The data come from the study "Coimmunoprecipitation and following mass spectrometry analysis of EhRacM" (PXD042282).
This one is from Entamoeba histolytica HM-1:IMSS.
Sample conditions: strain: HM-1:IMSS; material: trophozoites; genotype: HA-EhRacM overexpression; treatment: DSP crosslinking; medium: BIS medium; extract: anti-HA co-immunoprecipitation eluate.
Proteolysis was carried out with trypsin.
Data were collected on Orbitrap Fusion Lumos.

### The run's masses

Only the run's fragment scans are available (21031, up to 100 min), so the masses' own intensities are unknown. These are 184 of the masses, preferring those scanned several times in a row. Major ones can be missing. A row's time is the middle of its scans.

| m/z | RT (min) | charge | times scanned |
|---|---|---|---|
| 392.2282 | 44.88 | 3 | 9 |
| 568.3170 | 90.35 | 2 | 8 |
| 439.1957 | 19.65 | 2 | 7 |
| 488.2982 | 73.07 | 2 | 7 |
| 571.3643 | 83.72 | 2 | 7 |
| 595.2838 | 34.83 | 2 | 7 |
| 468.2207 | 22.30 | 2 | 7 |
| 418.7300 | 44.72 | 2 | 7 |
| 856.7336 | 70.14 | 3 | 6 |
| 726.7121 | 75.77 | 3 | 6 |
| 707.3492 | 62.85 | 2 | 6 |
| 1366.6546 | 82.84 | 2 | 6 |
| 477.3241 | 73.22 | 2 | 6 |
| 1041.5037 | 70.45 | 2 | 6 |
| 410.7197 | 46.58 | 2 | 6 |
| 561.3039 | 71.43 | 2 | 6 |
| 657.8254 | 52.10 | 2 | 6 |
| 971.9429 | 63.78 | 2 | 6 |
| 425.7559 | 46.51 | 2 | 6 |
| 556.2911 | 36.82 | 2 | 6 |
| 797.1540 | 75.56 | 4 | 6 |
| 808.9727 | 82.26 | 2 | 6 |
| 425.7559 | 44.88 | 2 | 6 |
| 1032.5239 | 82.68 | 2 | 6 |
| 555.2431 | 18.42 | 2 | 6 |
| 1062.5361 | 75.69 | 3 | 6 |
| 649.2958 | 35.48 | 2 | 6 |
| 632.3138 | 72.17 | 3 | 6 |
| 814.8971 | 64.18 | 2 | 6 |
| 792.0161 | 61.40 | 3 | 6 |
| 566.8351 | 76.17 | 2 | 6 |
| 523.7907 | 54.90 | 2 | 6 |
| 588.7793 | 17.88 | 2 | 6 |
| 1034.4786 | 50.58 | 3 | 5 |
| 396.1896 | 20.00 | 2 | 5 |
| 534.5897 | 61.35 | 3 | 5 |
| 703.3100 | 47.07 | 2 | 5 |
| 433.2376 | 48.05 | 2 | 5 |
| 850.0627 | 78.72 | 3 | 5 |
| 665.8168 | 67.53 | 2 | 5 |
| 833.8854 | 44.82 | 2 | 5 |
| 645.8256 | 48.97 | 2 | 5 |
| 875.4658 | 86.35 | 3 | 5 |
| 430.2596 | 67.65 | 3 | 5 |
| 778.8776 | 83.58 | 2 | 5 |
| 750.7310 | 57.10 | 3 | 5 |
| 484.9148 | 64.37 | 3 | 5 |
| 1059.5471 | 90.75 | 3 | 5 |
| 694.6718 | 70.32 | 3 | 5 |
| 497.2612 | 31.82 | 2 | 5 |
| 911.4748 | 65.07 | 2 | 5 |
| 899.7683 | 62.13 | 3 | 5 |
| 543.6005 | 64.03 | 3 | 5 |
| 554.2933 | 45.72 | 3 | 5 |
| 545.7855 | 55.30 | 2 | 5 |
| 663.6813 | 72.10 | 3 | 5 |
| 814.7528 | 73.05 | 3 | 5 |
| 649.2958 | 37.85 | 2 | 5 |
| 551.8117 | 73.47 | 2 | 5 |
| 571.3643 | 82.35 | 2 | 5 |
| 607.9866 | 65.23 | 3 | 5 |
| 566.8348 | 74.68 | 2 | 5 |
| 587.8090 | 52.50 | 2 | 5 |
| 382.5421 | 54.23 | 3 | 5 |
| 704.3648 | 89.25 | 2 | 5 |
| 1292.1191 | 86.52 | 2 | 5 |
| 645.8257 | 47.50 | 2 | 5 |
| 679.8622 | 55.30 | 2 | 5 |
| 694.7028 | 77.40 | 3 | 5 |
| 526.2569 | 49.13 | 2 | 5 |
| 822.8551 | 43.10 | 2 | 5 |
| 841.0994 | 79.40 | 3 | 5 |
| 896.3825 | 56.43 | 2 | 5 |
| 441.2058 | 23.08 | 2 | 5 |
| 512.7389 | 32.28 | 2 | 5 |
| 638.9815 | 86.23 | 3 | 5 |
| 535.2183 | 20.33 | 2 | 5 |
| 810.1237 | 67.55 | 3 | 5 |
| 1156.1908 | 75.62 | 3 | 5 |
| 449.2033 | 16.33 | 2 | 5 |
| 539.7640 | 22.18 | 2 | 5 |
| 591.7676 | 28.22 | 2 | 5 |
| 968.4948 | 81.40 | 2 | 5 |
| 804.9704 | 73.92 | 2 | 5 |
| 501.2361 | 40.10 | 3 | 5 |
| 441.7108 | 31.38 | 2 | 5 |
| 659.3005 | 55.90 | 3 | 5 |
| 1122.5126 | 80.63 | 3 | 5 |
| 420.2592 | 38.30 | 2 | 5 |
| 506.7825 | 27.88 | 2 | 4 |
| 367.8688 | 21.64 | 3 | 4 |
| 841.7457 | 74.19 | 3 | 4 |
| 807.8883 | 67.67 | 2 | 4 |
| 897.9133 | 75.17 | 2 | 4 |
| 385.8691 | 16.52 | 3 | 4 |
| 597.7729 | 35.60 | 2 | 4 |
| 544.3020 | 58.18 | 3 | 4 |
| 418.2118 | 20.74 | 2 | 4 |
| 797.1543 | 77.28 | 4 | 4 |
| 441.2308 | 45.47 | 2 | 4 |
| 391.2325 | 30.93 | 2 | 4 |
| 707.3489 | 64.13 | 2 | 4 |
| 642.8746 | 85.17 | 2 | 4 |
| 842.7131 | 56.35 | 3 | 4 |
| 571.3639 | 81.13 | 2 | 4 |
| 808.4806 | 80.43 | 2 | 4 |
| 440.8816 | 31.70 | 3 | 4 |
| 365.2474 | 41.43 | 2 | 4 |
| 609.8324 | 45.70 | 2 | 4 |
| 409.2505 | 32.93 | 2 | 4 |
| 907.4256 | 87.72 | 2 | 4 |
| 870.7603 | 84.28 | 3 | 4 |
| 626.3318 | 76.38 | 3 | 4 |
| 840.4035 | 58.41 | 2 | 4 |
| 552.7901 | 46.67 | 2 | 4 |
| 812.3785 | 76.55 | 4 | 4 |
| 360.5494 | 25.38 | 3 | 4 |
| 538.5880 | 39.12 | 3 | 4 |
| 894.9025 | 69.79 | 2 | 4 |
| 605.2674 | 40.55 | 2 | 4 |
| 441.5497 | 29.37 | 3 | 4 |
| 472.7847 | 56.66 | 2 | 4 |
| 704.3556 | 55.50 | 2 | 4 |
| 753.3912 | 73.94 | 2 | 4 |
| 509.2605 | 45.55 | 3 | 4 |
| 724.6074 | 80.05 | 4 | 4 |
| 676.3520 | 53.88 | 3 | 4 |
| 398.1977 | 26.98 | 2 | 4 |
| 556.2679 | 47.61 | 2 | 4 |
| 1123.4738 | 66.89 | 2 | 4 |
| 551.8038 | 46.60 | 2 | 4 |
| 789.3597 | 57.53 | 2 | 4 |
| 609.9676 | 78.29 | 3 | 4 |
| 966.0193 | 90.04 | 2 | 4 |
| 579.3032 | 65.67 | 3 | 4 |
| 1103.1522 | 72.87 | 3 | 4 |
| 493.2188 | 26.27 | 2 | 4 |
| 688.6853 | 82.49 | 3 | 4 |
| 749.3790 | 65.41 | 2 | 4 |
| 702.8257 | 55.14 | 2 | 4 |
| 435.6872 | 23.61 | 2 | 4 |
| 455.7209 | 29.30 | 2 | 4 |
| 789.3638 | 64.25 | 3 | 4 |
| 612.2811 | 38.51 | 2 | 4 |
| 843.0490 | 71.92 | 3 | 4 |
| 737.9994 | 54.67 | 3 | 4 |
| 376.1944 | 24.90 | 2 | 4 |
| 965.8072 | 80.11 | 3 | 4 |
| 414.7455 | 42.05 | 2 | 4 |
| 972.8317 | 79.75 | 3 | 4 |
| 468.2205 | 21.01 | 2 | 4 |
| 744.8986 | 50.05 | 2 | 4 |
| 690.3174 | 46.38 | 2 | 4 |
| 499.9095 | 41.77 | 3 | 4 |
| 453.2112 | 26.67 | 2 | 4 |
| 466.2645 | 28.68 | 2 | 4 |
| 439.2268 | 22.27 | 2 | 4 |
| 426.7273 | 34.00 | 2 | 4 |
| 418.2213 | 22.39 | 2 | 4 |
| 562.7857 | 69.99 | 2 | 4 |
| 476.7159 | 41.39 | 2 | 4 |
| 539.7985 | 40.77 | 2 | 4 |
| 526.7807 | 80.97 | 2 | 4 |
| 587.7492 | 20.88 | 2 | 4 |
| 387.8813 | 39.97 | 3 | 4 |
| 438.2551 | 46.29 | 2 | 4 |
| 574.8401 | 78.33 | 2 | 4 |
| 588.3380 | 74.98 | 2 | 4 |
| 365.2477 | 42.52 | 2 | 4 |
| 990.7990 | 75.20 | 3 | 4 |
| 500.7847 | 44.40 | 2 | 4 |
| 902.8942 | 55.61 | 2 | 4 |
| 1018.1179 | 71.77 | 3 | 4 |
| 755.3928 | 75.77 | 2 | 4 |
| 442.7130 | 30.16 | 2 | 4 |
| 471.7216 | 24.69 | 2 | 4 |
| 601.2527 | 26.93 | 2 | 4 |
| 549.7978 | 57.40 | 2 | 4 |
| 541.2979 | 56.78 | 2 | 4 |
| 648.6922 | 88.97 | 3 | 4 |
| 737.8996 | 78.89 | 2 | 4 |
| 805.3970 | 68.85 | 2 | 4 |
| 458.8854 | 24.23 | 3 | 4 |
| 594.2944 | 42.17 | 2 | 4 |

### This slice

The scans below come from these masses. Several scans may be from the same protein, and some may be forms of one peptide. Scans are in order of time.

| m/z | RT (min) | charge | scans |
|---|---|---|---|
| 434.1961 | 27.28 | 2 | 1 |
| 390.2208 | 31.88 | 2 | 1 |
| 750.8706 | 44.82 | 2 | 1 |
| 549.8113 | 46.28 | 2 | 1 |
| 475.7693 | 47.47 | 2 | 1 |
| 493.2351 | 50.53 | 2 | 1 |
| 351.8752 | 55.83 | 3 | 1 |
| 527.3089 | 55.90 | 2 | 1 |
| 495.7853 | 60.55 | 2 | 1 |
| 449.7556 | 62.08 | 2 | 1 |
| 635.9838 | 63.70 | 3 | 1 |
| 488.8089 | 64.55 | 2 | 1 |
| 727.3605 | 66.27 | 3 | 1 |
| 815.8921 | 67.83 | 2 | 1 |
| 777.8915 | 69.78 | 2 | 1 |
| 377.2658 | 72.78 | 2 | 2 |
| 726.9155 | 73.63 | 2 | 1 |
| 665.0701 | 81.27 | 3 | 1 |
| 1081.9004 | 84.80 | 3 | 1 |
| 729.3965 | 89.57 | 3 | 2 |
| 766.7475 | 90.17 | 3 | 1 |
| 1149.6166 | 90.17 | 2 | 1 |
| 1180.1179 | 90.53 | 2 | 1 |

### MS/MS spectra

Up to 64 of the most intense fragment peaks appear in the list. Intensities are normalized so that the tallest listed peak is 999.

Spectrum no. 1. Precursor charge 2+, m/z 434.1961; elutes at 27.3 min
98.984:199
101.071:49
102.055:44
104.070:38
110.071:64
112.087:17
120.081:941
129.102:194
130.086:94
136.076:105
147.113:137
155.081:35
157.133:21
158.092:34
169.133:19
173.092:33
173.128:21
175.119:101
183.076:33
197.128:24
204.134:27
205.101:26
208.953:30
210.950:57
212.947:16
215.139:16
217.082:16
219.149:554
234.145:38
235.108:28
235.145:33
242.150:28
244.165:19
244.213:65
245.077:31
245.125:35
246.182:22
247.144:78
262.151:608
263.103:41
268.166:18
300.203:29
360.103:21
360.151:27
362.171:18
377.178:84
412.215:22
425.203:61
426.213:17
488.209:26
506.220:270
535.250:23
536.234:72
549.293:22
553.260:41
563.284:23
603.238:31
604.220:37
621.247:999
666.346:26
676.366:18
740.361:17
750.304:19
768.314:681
Leading candidate: VFDEDSR
P(correct): 99%
Protein: phosphatidylinositol 3-kinase (EHI_095130, C4M4S6)
What each peak is:
immonium E: 102.055
immonium R-NH3: 112.087
immonium F: 120.081
y1-NH3: 158.092
y1: 175.119
int(DE-CO): 217.082
a2: 219.149
int(FD-CO): 235.108
int(DE): 245.077
y2-NH3: 245.125
b2: 247.144
y2: 262.151
int(FD): 263.103
int(DED): 360.103
y3-NH3: 360.151
b3: 362.171
y3: 377.178
y4-H2O: 488.209
y4: 506.220
y5-H2O: 603.238
y5-NH3: 604.220
y5: 621.247
y6-H2O: 750.304
y6: 768.314

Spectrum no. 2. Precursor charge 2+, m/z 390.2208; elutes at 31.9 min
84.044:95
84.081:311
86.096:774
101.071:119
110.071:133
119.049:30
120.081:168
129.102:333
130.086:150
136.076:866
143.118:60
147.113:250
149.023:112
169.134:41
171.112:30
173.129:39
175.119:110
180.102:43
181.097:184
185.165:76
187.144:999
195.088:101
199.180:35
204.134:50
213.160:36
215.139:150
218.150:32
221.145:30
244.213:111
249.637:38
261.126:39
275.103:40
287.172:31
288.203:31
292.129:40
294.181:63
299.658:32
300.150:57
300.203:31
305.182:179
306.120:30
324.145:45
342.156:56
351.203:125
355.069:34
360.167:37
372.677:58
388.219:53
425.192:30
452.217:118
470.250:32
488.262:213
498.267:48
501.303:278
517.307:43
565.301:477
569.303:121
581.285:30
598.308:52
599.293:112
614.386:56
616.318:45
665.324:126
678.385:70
Leading candidate: TLLM[+15.9949]TGK
P(correct): 99%
Protein: Glutamine cyclotransferase, putative (EHI_174990, C4LZM4)
What each peak is:
immonium K-NH3: 84.081
immonium L/I: 86.096
y1-H2O: 129.102
y1-NH3: 130.086
y1: 147.113
a2: 187.144
y2: 204.134
b2: 215.139
y3-H2O: 287.172
y3: 305.182
y4-CH4SO: 388.219
y4: 452.217
y5-CH4SO: 501.303
y5: 565.301
y6-CH4SO: 614.386
y6: 678.385

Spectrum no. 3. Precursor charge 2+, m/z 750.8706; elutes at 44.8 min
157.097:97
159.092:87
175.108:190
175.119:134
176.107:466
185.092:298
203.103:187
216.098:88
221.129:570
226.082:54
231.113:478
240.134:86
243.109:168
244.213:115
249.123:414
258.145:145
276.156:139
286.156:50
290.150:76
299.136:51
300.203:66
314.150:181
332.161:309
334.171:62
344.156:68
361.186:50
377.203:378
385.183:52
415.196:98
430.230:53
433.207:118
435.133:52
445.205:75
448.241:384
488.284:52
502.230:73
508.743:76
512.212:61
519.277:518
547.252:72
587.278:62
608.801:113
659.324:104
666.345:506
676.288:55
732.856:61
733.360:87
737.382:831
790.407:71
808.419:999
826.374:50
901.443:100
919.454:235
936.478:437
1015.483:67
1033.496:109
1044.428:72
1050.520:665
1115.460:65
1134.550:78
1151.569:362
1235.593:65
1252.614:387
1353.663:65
Leading candidate: FTTTNQAAFAATEK
P(correct): 99%
Protein: phosphatidylinositol 3-kinase (EHI_095130, C4M4S6)
What each peak is:
int(TT-CO): 175.108
int(TT-H2O): 185.092
int(TT): 203.103
int(TN): 216.098
a2: 221.129
b2-H2O: 231.113
int(NQ): 243.109
b2: 249.123
y2-H2O: 258.145
y2: 276.156
int(AAF): 290.150
b3-H2O: 332.161
int(TNQ): 344.156
int(AAFA): 361.186
y3: 377.203
int(NQAA): 385.183
int(TNQA): 415.196
y4-H2O: 430.230
b4-H2O: 433.207
int(TTNQ): 445.205
y4: 448.241
y5: 519.277
b5-H2O: 547.252
y6: 666.345
b6-NH3: 676.288
y7: 737.382
y8-H2O: 790.407
y8: 808.419
y9-NH3: 919.454
y9: 936.478
y10-NH3: 1033.496
y10: 1050.520
y11-NH3: 1134.550
y11: 1151.569
y12-NH3: 1235.593
y12: 1252.614
y13: 1353.663

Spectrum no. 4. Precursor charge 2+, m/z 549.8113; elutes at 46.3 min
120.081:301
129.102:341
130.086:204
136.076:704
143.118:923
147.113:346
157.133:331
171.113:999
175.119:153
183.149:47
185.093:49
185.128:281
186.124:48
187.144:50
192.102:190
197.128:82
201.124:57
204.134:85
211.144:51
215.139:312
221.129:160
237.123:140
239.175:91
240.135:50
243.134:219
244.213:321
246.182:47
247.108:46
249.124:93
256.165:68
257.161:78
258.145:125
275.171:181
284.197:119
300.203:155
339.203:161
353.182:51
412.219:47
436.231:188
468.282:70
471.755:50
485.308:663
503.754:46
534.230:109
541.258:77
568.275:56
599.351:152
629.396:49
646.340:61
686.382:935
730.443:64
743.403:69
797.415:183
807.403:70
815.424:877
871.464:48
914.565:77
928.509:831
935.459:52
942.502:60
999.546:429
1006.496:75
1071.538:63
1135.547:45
Leading candidate: VALESNPLQK
P(correct): 99%
Protein: phosphatidylinositol 3-kinase (EHI_095130, C4M4S6)
What each peak is:
y1-H2O: 129.102
y1-NH3: 130.086
a2: 143.118
y1: 147.113
int(AL-CO): 157.133
b2: 171.113
int(PL-CO): 183.149
int(AL): 185.128
int(PL): 211.144
int(LE-CO): 215.139
int(LE): 243.134
y2-H2O: 257.161
y2-NH3: 258.145
y2: 275.171
b3: 284.197
int(PLQ): 339.203
int(SNPL): 412.219
y4-NH3: 468.282
y4: 485.308
y5: 599.351
y6: 686.382
y7-H2O: 797.415
y7: 815.424
y8: 928.509
y9: 999.546

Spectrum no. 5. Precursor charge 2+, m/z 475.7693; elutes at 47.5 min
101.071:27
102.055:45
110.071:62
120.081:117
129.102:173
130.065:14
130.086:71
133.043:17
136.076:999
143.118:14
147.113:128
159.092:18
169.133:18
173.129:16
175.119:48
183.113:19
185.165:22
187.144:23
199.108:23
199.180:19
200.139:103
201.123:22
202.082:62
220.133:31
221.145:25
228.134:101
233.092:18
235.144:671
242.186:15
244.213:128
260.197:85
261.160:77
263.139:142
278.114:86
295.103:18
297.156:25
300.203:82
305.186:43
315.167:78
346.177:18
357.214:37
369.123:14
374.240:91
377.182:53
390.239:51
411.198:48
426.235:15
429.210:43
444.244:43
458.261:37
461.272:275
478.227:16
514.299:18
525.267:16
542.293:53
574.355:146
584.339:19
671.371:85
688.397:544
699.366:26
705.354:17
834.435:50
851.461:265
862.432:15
Leading candidate: VYNISNLK
P(correct): 99%
Protein: Glutamine cyclotransferase, putative (EHI_174990, C4LZM4)
What each peak is:
y1-H2O: 129.102
y1-NH3: 130.086
immonium Y: 136.076
y1: 147.113
int(IS-CO): 173.129
int(IS-H2O): 183.113
int(NI-CO): 200.139
int(IS): 201.123
int(SN): 202.082
int(NI): 228.134
a2: 235.144
y2-H2O: 242.186
y2: 260.197
b2: 263.139
int(YN): 278.114
int(NIS-H2O): 297.156
int(NIS): 315.167
y3-NH3: 357.214
y3: 374.240
b3: 377.182
y7^2: 426.235
int(NISN): 429.210
y4-NH3: 444.244
y4: 461.272
int(YNIS): 478.227
y5: 574.355
y6-NH3: 671.371
y6: 688.397
y7-NH3: 834.435
y7: 851.461

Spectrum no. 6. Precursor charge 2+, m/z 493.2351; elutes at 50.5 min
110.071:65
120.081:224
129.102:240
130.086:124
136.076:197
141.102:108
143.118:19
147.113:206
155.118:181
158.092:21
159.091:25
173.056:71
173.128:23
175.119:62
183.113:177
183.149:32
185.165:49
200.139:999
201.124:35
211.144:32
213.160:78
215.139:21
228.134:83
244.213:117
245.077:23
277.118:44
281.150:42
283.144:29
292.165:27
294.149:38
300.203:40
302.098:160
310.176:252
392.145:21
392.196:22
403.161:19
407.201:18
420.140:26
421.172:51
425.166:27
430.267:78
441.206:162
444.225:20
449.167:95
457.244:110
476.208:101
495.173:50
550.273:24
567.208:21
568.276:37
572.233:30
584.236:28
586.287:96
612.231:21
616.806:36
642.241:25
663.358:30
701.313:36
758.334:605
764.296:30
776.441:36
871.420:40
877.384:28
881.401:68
Leading candidate: NIGDEFYK
P(correct): 99%
Protein: phosphatidylinositol 3-kinase (EHI_095130, C4M4S6)
What each peak is:
immonium F: 120.081
y1-H2O: 129.102
y1-NH3: 130.086
immonium Y: 136.076
y1: 147.113
int(GD): 173.056
a2: 200.139
b2: 228.134
int(DE): 245.077
int(EF): 277.118
y2-H2O: 292.165
int(GDE): 302.098
y2: 310.176
int(DEF): 392.145
int(GDEF): 449.167
y3: 457.244
y4-H2O: 568.276
y4: 586.287
y5: 701.313
y6: 758.334
y7: 871.420

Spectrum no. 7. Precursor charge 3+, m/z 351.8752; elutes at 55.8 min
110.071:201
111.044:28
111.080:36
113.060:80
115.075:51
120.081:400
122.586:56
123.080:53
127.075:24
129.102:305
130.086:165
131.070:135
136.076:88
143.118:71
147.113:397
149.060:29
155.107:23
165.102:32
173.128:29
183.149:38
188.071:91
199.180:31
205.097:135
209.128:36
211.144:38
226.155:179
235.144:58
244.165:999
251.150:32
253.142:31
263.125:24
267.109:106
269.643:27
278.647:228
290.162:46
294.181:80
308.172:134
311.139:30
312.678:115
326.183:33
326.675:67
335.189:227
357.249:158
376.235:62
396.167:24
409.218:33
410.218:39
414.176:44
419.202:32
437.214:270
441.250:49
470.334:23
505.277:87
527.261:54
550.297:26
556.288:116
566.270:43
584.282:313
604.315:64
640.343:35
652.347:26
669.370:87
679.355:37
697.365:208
Leading candidate: GLHEFLIPK
P(correct): 99%
Protein: phosphatidylinositol 3-kinase (EHI_095130, C4M4S6)
What each peak is:
immonium H: 110.071
immonium F: 120.081
y2^2: 122.586
y1-H2O: 129.102
y1-NH3: 130.086
a2: 143.118
y1: 147.113
int(IP-CO): 183.149
int(IP): 211.144
y2-H2O: 226.155
y2: 244.165
int(LH): 251.150
int(HE): 267.109
b3-H2O: 290.162
b3: 308.172
y3: 357.249
int(HEF-H2O): 396.167
a4: 409.218
int(HEF): 414.176
b4-H2O: 419.202
b4: 437.214
y4: 470.334
int(LHEF): 527.261
a5: 556.288
b5-H2O: 566.270
b5: 584.282
a6: 669.370
b6-H2O: 679.355
b6: 697.365

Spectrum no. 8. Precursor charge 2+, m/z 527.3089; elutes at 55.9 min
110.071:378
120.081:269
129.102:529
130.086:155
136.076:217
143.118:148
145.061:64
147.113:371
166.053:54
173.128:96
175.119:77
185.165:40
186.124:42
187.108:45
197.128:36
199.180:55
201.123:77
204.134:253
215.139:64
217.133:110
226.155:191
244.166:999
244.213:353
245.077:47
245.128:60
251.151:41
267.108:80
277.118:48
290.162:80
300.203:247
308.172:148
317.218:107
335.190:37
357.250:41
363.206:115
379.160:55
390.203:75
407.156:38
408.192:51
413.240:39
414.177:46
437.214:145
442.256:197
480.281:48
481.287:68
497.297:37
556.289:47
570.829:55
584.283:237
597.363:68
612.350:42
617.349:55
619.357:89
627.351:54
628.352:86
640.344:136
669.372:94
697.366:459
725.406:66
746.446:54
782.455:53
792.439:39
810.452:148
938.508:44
The same neutral mass as scan 7, in a different charge state and at about the same time. Shared peaks include that scan's b3, b4, b5, b6, y1, y2 and y3.
Leading candidate: GLHEFLIPK
P(correct): 99%
Protein: phosphatidylinositol 3-kinase (EHI_095130, C4M4S6)
What each peak is:
immonium H: 110.071
immonium F: 120.081
y1-H2O: 129.102
y1-NH3: 130.086
a2: 143.118
y1: 147.113
y2-H2O: 226.155
y2: 244.166
int(LH): 251.151
int(HE): 267.108
int(EF): 277.118
b3-H2O: 290.162
b3: 308.172
y3: 357.250
int(EFL): 390.203
int(HEF): 414.177
b4: 437.214
y7^2: 442.256
a5: 556.289
b5: 584.283
a6: 669.372
b6: 697.366
y6: 746.446
a7: 782.455
b7-H2O: 792.439
b7: 810.452

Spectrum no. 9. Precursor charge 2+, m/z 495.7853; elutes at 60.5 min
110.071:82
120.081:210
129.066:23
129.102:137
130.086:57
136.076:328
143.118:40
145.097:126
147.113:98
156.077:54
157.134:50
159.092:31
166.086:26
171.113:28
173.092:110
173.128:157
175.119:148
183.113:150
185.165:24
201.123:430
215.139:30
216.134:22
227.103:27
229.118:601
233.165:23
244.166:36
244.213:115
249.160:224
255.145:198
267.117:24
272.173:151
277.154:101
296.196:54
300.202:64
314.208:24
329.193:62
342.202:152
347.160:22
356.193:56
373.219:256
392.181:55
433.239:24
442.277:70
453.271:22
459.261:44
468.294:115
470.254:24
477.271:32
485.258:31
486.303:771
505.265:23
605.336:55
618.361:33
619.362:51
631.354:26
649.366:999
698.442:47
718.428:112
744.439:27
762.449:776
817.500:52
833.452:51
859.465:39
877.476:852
Leading candidate: IDLYLTPR
P(correct): 99%
Protein: phosphatidylinositol 3-kinase (EHI_095130, C4M4S6)
What each peak is:
immonium Y: 136.076
y1: 175.119
a2: 201.123
int(LT): 215.139
b2: 229.118
int(LY-CO): 249.160
y2-NH3: 255.145
y2: 272.173
int(LY): 277.154
a3: 314.208
b3: 342.202
y3-NH3: 356.193
y3: 373.219
int(DLY): 392.181
y4-H2O: 468.294
a4: 477.271
y4: 486.303
b4: 505.265
y5-H2O: 631.354
y5: 649.366
y6-H2O: 744.439
y6: 762.449
y7-H2O: 859.465
y7: 877.476

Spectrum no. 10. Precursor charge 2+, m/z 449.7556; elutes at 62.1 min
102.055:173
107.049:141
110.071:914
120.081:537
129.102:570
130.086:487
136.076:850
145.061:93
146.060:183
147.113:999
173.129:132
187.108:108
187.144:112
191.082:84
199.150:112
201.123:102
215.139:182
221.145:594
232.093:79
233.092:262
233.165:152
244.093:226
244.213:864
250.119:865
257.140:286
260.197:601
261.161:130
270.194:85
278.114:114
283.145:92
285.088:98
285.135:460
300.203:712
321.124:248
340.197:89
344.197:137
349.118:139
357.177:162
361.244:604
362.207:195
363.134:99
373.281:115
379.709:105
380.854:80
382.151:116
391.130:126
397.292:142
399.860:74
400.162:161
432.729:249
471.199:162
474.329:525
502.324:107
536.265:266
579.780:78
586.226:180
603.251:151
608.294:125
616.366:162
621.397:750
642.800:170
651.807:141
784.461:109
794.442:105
Leading candidate: NYFITLK
P(correct): 99%
Protein: phosphatidylinositol 3-kinase (EHI_095130, C4M4S6)
What each peak is:
immonium F: 120.081
y1-H2O: 129.102
y1-NH3: 130.086
immonium Y: 136.076
y1: 147.113
a2: 250.119
y2: 260.197
b2: 278.114
int(FIT-H2O): 344.197
y3: 361.244
int(FIT): 362.207
y4: 474.329
y5: 621.397
y6: 784.461

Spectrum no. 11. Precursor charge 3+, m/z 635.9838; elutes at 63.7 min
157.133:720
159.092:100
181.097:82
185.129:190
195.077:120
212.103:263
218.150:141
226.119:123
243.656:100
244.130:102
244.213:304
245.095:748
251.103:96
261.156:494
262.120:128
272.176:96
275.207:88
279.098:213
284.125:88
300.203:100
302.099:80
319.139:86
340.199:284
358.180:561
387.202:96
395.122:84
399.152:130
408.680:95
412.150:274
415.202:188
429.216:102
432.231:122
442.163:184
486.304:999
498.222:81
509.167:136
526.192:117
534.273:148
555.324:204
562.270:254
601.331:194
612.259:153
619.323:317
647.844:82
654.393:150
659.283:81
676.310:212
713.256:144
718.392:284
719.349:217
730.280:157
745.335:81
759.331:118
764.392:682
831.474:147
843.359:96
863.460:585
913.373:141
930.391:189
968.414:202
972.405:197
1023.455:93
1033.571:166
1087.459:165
Leading candidate: NPGEDVFNGLVYDPNKK
P(correct): 99%
Protein: Glutamine cyclotransferase, putative (EHI_174990, C4LZM4)
What each peak is:
b2-NH3: 195.077
b2: 212.103
y4^2: 243.656
y2: 275.207
int(PGE): 284.125
int(GED): 302.099
int(FNG): 319.139
int(PNK): 340.199
int(PGED): 399.152
y7^2: 432.231
y4: 486.304
int(PGEDV): 498.222
y5: 601.331
b6: 612.259
y11^2: 647.844
b7: 759.331
y6: 764.392
y7: 863.460
b9-NH3: 913.373
b9: 930.391
y9: 1033.571
Looks chimeric with: YDYLVSPLM[+15.9949]R (2+, m/z 636.82): b2 279.098, b3 442.163, y5 619.323, y6 718.392, y7 831.474

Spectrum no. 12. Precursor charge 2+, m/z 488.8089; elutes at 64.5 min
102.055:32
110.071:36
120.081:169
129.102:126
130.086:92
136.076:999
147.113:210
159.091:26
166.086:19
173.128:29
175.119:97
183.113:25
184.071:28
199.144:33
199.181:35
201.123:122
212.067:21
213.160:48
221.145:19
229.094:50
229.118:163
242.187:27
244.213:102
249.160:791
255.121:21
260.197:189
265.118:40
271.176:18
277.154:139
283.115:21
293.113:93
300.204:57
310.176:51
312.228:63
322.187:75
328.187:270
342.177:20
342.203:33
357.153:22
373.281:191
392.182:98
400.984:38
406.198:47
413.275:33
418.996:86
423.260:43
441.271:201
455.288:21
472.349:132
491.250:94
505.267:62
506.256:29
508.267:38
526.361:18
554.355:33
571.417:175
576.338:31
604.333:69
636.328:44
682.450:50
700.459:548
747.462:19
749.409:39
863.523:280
Leading candidate: LYEVVLIK
P(correct): 99%
Protein: Glutamine cyclotransferase, putative (EHI_174990, C4LZM4)
What each peak is:
immonium E: 102.055
y1-H2O: 129.102
y1-NH3: 130.086
immonium Y: 136.076
y1: 147.113
int(VV): 199.144
int(EV-CO): 201.123
int(VL): 213.160
int(EV): 229.118
y2-H2O: 242.187
a2: 249.160
y2: 260.197
int(YE-CO): 265.118
b2: 277.154
int(YE): 293.113
int(EVV-H2O): 310.176
int(VVL): 312.228
int(EVV): 328.187
y3: 373.281
int(YEV): 392.182
b3: 406.198
y7-H2O^2: 423.260
int(EVVL): 441.271
y4: 472.349
int(YEVV): 491.250
b4: 505.267
y5: 571.417
a5: 576.338
b5: 604.333
y6-H2O: 682.450
y6: 700.459
y7: 863.523

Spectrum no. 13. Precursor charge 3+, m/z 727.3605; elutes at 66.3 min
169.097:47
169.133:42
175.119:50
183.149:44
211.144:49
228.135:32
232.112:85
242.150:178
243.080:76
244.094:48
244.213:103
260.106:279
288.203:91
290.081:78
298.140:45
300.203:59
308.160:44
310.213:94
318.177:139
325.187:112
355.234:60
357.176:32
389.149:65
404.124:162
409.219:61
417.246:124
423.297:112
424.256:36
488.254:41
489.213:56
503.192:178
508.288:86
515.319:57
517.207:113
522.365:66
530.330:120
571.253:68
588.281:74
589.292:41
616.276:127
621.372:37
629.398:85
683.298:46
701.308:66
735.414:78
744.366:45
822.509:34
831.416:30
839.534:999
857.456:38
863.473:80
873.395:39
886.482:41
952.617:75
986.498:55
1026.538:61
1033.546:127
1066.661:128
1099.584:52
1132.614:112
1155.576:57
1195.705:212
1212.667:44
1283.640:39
Leading candidate: ENKDDVPVQEYQNIVSFR
P(correct): 90%
Protein: phosphatidylinositol 3-kinase (EHI_095130, C4M4S6)
What each peak is:
y1: 175.119
b2: 244.094
y3: 409.219
y4: 508.288
y5: 621.372
b6-H2O: 683.298
b6: 701.308
y6: 735.414
y7: 863.473
y8: 1026.538
y9: 1155.576
y10: 1283.640
Looks chimeric with: VC[+57.0215]ENIPIVLVGNK (2+, m/z 727.91): b2 260.106, y3 318.177, b3 389.149, y4 417.246, b4 503.192, y5 530.330, b5 616.276, y6 629.398, y8 839.534, y9 952.617, y10 1066.661, y11 1195.705

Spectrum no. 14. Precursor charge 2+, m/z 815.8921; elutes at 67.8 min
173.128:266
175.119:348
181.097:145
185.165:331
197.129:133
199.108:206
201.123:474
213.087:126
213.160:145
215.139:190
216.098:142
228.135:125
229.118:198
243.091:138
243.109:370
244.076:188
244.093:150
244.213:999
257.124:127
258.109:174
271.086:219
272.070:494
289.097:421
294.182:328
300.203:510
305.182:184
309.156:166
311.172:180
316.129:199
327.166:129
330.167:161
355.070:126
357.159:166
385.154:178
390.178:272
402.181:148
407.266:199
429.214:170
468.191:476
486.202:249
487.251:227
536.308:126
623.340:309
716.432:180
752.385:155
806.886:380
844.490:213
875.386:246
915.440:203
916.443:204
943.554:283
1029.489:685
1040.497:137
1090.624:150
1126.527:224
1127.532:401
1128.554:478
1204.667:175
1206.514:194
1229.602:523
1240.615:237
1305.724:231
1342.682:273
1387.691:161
Leading candidate: QC[+57.0215]ITVNYESELFK
P(correct): 99%
Protein: Glutamine cyclotransferase, putative (EHI_174990, C4LZM4)
What each peak is:
b2-H2O: 271.086
b2-NH3: 272.070
b2: 289.097
y2: 294.182
int(SEL): 330.167
b3-NH3: 385.154
b3: 402.181
y3: 407.266
b4-NH3: 486.202
y4: 536.308
y5: 623.340
y6: 752.385
precursor-H2O^2: 806.886
y7: 915.440
y7+i: 916.443
y8: 1029.489
y9: 1128.554
b10-H2O: 1206.514
y10: 1229.602
y11: 1342.682

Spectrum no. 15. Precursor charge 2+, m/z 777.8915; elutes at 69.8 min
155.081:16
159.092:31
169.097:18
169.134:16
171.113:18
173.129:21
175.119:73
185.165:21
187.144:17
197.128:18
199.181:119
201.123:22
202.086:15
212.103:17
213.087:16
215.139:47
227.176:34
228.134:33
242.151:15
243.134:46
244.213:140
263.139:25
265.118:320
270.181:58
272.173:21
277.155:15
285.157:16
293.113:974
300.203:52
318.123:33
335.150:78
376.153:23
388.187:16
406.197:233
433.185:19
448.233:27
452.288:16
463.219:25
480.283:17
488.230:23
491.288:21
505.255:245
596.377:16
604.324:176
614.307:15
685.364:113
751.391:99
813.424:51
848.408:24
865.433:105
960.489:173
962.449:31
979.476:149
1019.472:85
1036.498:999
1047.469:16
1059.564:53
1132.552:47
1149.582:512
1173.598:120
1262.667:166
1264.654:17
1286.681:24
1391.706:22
Leading candidate: YEIIGNNFVGLC[+57.0215]R
P(correct): 99%
Protein: phosphatidylinositol 3-kinase (EHI_095130, C4M4S6)
What each peak is:
int(IG): 171.113
y1: 175.119
int(II-CO): 199.181
int(EI-CO): 215.139
int(II): 227.176
int(EI): 243.134
a2: 265.118
int(IGN): 285.157
b2: 293.113
y2-NH3: 318.123
y2: 335.150
b3-H2O: 388.187
b3: 406.197
int(GNNF): 433.185
y3: 448.233
y4-NH3: 488.230
y4: 505.255
y5: 604.324
y6: 751.391
y7-NH3: 848.408
y7: 865.433
y8-NH3: 962.449
y8: 979.476
y9-NH3: 1019.472
y9: 1036.498
y10-NH3: 1132.552
y10: 1149.582
y11: 1262.667
y12: 1391.706
Looks chimeric with: VGIINVFQPQSTPR (2+, m/z 778.43): b3 270.181, y2 272.173, b6 596.377, y6 685.364, y7 813.424, y8 960.489, y9 1059.564, y10 1173.598, y11 1286.681

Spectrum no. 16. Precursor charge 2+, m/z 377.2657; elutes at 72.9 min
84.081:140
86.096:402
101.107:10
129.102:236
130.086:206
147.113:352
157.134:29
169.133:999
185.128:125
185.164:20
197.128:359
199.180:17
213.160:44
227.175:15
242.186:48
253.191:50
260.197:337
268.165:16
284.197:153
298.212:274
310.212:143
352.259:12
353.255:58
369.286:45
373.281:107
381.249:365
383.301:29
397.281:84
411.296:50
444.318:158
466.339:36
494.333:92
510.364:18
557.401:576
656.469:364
Leading candidate: PVIALLK
P(correct): 60%
Alternatives: VPIALLK (confidence 10%)
The order of two neighbouring residues is in doubt.
What each peak is, assuming the first:
immonium K-NH3: 84.081
immonium L/I: 86.096
immonium K: 101.107
y1-H2O: 129.102
y1-NH3: 130.086
y1: 147.113
int(IA-CO): 157.134
a2: 169.133
int(IA): 185.128
int(VI-CO): 185.164
b2: 197.128
int(LL-CO): 199.180
int(VI): 213.160
int(LL): 227.175
y2-H2O: 242.186
y2: 260.197
int(VIA): 284.197
int(IAL): 298.212
b3: 310.212
a4: 353.255
y3: 373.281
b4: 381.249
int(VIAL): 397.281
int(IALL): 411.296
y4: 444.318
a5: 466.339
b5: 494.333
y5: 557.401
y6: 656.469

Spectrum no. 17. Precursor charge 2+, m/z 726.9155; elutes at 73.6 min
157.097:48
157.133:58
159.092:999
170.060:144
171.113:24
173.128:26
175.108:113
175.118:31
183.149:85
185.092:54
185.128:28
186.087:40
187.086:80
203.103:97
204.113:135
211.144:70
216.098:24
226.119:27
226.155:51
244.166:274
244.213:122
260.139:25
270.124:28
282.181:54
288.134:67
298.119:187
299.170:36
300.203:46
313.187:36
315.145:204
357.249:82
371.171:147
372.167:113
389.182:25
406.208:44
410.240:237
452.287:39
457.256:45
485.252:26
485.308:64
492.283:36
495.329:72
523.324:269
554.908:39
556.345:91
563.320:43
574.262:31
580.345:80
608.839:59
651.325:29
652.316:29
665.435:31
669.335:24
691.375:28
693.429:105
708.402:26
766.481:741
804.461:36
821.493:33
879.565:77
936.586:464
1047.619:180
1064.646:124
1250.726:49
Leading candidate: TTWQGLPLAQLPK
P(correct): 99%
Protein: phosphatidylinositol 3-kinase (EHI_095130, C4M4S6)
What each peak is:
int(LA-CO): 157.133
immonium W: 159.092
int(GL): 171.113
a2: 175.108
int(LP-CO): 183.149
b2-H2O: 185.092
int(LA): 185.128
int(QG): 186.087
b2: 203.103
int(LP): 211.144
y2-H2O: 226.155
y2: 244.166
int(TW-CO): 260.139
int(TW-H2O): 270.124
int(PLA): 282.181
int(TW): 288.134
int(QGL): 299.170
int(LAQ): 313.187
int(WQ): 315.145
y3: 357.249
b3-H2O: 371.171
int(WQG): 372.167
b3: 389.182
int(PLAQ): 410.240
int(WQGL): 485.252
y4: 485.308
int(PLAQL): 523.324
y5: 556.345
b5: 574.262
b6-H2O: 669.335
y7: 766.481
y8: 879.565
y9: 936.586
y10-NH3: 1047.619
y10: 1064.646
y11: 1250.726

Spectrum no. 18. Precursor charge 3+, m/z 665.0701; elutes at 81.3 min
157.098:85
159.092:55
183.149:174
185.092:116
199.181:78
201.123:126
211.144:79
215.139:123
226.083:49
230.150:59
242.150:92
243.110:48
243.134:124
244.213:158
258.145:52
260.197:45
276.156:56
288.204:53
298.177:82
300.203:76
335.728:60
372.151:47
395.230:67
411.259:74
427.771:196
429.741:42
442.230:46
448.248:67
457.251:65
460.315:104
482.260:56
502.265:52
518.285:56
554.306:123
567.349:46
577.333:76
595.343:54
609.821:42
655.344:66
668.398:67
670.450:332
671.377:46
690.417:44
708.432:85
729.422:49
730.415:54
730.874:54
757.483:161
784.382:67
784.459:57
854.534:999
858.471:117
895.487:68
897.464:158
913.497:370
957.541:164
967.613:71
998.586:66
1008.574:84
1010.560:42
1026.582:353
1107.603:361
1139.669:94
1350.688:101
Leading candidate: IETKPLSSGIIPSPLSLLK
P(correct): 90%
Protein: phosphatidylinositol 3-kinase (EHI_095130, C4M4S6)
What each peak is:
int(PS-CO): 157.098
int(PL-CO): 183.149
int(PS): 185.092
int(LS): 201.123
int(PL): 211.144
a2: 215.139
int(TK): 230.150
b2: 243.134
int(SGI): 258.145
y2: 260.197
int(PLS): 298.177
y6^2: 335.728
int(IPSP): 395.230
int(IIPS): 411.259
y8^2: 427.771
int(PLSSG): 442.230
b9-H2O^2: 448.248
b9^2: 457.251
y4: 460.315
int(PSPLS): 482.260
int(PSPLSL): 595.343
y6: 670.450
y7: 757.483
y8: 854.534
b9-H2O: 895.487
b9: 913.497
y9: 967.613
a10: 998.586
b10-H2O: 1008.574
b10: 1026.582
b11: 1139.669

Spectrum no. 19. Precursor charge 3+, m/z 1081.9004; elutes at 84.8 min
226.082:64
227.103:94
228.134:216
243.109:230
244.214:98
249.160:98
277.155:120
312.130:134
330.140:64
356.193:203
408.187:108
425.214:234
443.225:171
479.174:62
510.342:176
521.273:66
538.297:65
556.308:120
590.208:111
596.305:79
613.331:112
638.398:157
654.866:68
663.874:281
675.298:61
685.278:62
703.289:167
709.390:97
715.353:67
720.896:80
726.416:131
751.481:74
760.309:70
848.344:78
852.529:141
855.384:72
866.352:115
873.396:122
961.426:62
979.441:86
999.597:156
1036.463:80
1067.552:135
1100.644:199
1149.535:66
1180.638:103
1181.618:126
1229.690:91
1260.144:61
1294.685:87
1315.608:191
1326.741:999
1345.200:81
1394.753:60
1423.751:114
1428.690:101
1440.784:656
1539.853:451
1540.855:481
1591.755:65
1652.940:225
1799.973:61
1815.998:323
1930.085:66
Leading candidate: INQSLGISDGSDQIYIVNPETFTIQHLIK
P(correct): 99%
Protein: Glutamine cyclotransferase, putative (EHI_174990, C4LZM4)
What each peak is:
int(PE): 227.103
b2: 228.134
int(NQ): 243.109
int(IY-CO): 249.160
int(IY): 277.155
int(NQS-H2O): 312.130
int(NQS): 330.140
b3: 356.193
b4-H2O: 425.214
b4: 443.225
y4: 510.342
b5-H2O: 538.297
b5: 556.308
b6-NH3: 596.305
b6: 613.331
y5: 638.398
y11-H2O^2: 654.866
y11^2: 663.874
b7-NH3: 709.390
y12^2: 720.896
b7: 726.416
y6: 751.481
y7: 852.529
y8: 999.597
y9: 1100.644
y10: 1229.690
b13: 1315.608
y11: 1326.741
y12-NH3: 1423.751
b14: 1428.690
y12: 1440.784
y13: 1539.853
y13+i: 1540.855
b15: 1591.755
y14: 1652.940
y15: 1815.998

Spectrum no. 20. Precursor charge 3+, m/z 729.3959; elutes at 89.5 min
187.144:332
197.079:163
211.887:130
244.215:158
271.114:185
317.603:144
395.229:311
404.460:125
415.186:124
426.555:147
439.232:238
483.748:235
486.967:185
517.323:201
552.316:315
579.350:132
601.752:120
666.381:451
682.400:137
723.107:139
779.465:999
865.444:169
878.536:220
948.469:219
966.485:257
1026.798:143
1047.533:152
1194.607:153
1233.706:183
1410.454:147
Leading candidate: TISHLPTDTVENVISALFTK
P(correct): 99%
Protein: phosphatidylinositol 3-kinase (EHI_095130, C4M4S6)
What each peak is:
a2: 187.144
y3: 395.229
b4: 439.232
b9^2: 483.748
b5: 552.316
y5: 579.350
y6: 666.381
y7: 779.465
b8: 865.444
y8: 878.536
b9-H2O: 948.469
b9: 966.485
b10-H2O: 1047.533
b11: 1194.607

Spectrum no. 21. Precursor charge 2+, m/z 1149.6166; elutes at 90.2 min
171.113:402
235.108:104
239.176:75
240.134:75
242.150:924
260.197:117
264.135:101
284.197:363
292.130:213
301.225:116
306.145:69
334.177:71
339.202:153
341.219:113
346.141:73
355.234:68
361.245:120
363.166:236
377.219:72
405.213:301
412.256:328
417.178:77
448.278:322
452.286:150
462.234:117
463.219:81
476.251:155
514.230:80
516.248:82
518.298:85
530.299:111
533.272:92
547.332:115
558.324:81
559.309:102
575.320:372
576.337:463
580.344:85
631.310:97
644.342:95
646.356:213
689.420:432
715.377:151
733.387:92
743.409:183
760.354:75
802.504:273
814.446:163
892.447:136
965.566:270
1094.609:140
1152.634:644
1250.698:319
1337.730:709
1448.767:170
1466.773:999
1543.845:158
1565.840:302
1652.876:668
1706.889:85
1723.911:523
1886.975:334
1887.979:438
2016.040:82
Leading candidate: AVIQYASVESVGEYLLQSTLK
P(correct): 99%
Protein: phosphatidylinositol 3-kinase (EHI_095130, C4M4S6)
What each peak is:
b2: 171.113
int(YA): 235.108
int(IQ): 242.150
y2: 260.197
int(QY-CO): 264.135
b3: 284.197
int(QY): 292.130
int(VIQ): 341.219
int(LLQ): 355.234
y3: 361.245
int(QYA): 363.166
int(IQY): 405.213
b4: 412.256
y4: 448.278
int(GEYL): 463.219
int(IQYA): 476.251
int(YLLQ): 518.298
y5-H2O: 558.324
y5-NH3: 559.309
b5: 575.320
y5: 576.337
b6: 646.356
y6: 689.420
b7-H2O: 715.377
b7: 733.387
y7: 802.504
b8-H2O: 814.446
y8: 965.566
y9: 1094.609
y11: 1250.698
y12: 1337.730
y13-H2O: 1448.767
y13: 1466.773
y14: 1565.840
y15: 1652.876
y16-NH3: 1706.889
y16: 1723.911
y17: 1886.975
y17+i: 1887.979

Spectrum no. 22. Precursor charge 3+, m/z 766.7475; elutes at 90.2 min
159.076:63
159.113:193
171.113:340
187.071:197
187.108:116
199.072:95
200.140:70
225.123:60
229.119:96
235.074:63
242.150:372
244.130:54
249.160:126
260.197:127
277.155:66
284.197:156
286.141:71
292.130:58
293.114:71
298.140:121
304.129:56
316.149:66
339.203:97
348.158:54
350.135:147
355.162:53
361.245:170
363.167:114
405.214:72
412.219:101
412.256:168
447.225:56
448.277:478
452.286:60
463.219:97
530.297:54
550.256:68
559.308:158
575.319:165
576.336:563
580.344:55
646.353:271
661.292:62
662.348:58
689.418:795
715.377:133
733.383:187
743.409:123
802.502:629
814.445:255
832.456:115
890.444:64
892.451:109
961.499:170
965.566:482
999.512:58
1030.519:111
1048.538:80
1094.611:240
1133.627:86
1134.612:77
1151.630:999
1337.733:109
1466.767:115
The same neutral mass as scan 21, in a different charge state and at about the same time. Shared peaks include that scan's y4, y5, y6, y7, y8, y9, y12 and y13.
Leading candidate: AVIQYASVESVGEYLLQSTLK
P(correct): 99%
Protein: phosphatidylinositol 3-kinase (EHI_095130, C4M4S6)
What each peak is:
int(AS): 159.076
int(SV-CO): 159.113
b2: 171.113
int(GE): 187.071
int(SV): 187.108
int(VE): 229.119
int(IQ): 242.150
int(SVG): 244.130
int(YL-CO): 249.160
y2: 260.197
int(YL): 277.155
b3: 284.197
int(VGE): 286.141
int(QY): 292.130
int(EY): 293.114
int(SVE-H2O): 298.140
int(SVE): 316.149
int(GEY): 350.135
y3: 361.245
int(QYA): 363.167
int(IQY): 405.214
b4: 412.256
y4: 448.277
int(GEYL): 463.219
y5-NH3: 559.308
b5: 575.319
y5: 576.336
b6: 646.353
y6: 689.418
b7-H2O: 715.377
b7: 733.383
y7: 802.502
b8-H2O: 814.445
b8: 832.456
b9: 961.499
y8: 965.566
y18-NH3^2: 999.512
b10-H2O: 1030.519
b10: 1048.538
y9: 1094.611
y10-H2O: 1133.627
y10-NH3: 1134.612
y10: 1151.630
y12: 1337.733
y13: 1466.767

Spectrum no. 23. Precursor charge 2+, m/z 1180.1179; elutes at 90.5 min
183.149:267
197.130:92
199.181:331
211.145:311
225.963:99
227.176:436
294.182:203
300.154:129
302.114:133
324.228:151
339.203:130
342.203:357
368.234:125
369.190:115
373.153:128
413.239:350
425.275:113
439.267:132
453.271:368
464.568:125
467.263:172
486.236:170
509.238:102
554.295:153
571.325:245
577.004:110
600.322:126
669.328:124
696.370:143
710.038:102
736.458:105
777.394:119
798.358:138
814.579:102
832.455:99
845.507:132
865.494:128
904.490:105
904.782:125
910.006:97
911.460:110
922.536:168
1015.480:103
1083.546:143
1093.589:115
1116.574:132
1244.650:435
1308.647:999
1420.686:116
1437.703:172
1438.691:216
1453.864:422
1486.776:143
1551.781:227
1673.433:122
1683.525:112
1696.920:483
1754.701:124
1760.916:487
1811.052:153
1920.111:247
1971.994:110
Leading candidate: LLADWPLLEPQTAIEM[+15.9949]LDFK
P(correct): 98%
Protein: phosphatidylinositol 3-kinase (EHI_095130, C4M4S6)
What each peak is:
a2: 199.181
b2: 227.176
y2: 294.182
int(LAD): 300.154
int(PLL): 324.228
int(ADW): 373.153
b4: 413.239
int(PLLE): 453.271
int(LADW): 486.236
y5: 669.328
b6: 696.370
y6: 798.358
y7: 911.460
b8: 922.536
y9: 1083.546
y11-CH4SO: 1244.650
y11: 1308.647
y12-NH3: 1420.686
y12: 1437.703
y13-CH4SO: 1486.776
y15-CH4SO: 1696.920
y15: 1760.916
Looks chimeric with: LIDVPIQQPAEVVLGTASVLGIK (2+, m/z 1180.69): b3 342.203, y9 845.507, y15 1453.864, y19 1920.111

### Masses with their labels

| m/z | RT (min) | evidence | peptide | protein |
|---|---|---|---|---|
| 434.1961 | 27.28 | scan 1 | VFDEDSR | phosphatidylinositol 3-kinase (C4M4S6) |
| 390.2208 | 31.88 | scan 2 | TLLM[+15.9949]TGK | Glutamine cyclotransferase, putative (C4LZM4) |
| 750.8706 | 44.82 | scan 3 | FTTTNQAAFAATEK | phosphatidylinositol 3-kinase (C4M4S6) |
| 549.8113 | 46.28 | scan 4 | VALESNPLQK | phosphatidylinositol 3-kinase (C4M4S6) |
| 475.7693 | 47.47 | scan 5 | VYNISNLK | Glutamine cyclotransferase, putative (C4LZM4) |
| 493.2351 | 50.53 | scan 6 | NIGDEFYK | phosphatidylinositol 3-kinase (C4M4S6) |
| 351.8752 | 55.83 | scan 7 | GLHEFLIPK | phosphatidylinositol 3-kinase (C4M4S6) |
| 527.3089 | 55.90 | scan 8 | GLHEFLIPK | phosphatidylinositol 3-kinase (C4M4S6) |
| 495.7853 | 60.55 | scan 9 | IDLYLTPR | phosphatidylinositol 3-kinase (C4M4S6) |
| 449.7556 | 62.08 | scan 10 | NYFITLK | phosphatidylinositol 3-kinase (C4M4S6) |
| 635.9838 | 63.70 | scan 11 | NPGEDVFNGLVYDPNKK | Glutamine cyclotransferase, putative (C4LZM4) |
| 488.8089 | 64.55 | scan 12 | LYEVVLIK | Glutamine cyclotransferase, putative (C4LZM4) |
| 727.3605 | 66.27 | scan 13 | ENKDDVPVQEYQNIVSFR | phosphatidylinositol 3-kinase (C4M4S6) |
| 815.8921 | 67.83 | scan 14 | QC[+57.0215]ITVNYESELFK | Glutamine cyclotransferase, putative (C4LZM4) |
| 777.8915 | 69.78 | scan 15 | YEIIGNNFVGLC[+57.0215]R | phosphatidylinositol 3-kinase (C4M4S6) |
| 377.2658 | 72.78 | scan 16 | PVIALLK (uncertain) | - |
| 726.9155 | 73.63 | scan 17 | TTWQGLPLAQLPK | phosphatidylinositol 3-kinase (C4M4S6) |
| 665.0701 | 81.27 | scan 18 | IETKPLSSGIIPSPLSLLK | phosphatidylinositol 3-kinase (C4M4S6) |
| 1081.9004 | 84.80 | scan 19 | INQSLGISDGSDQIYIVNPETFTIQHLIK | Glutamine cyclotransferase, putative (C4LZM4) |
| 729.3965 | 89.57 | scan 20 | TISHLPTDTVENVISALFTK | phosphatidylinositol 3-kinase (C4M4S6) |
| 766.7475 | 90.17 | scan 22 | AVIQYASVESVGEYLLQSTLK | phosphatidylinositol 3-kinase (C4M4S6) |
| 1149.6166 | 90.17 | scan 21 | AVIQYASVESVGEYLLQSTLK | phosphatidylinositol 3-kinase (C4M4S6) |
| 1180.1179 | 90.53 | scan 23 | LLADWPLLEPQTAIEM[+15.9949]LDFK | phosphatidylinositol 3-kinase (C4M4S6) |

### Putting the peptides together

- Scans 1, 3, 4, 6, 7, 8, 9, 10, 13, 15, 17, 18, 20, 21, 22 and 23: 14 peptides of phosphatidylinositol 3-kinase (EHI_095130, C4M4S6). These scans cover residues 18-30, 32-50, 127-133, 161-202, 261-294, 304-312, 337-344, 392-398, 416-433, 600-609 and 654-673 of its 1124 residues.
- Scans 2, 5, 11, 12, 14 and 19: 6 peptides of Glutamine cyclotransferase, putative (EHI_174990, C4LZM4). These scans cover residues 22-34, 116-123, 143-171, 223-246 and 251-258 of its 258 residues.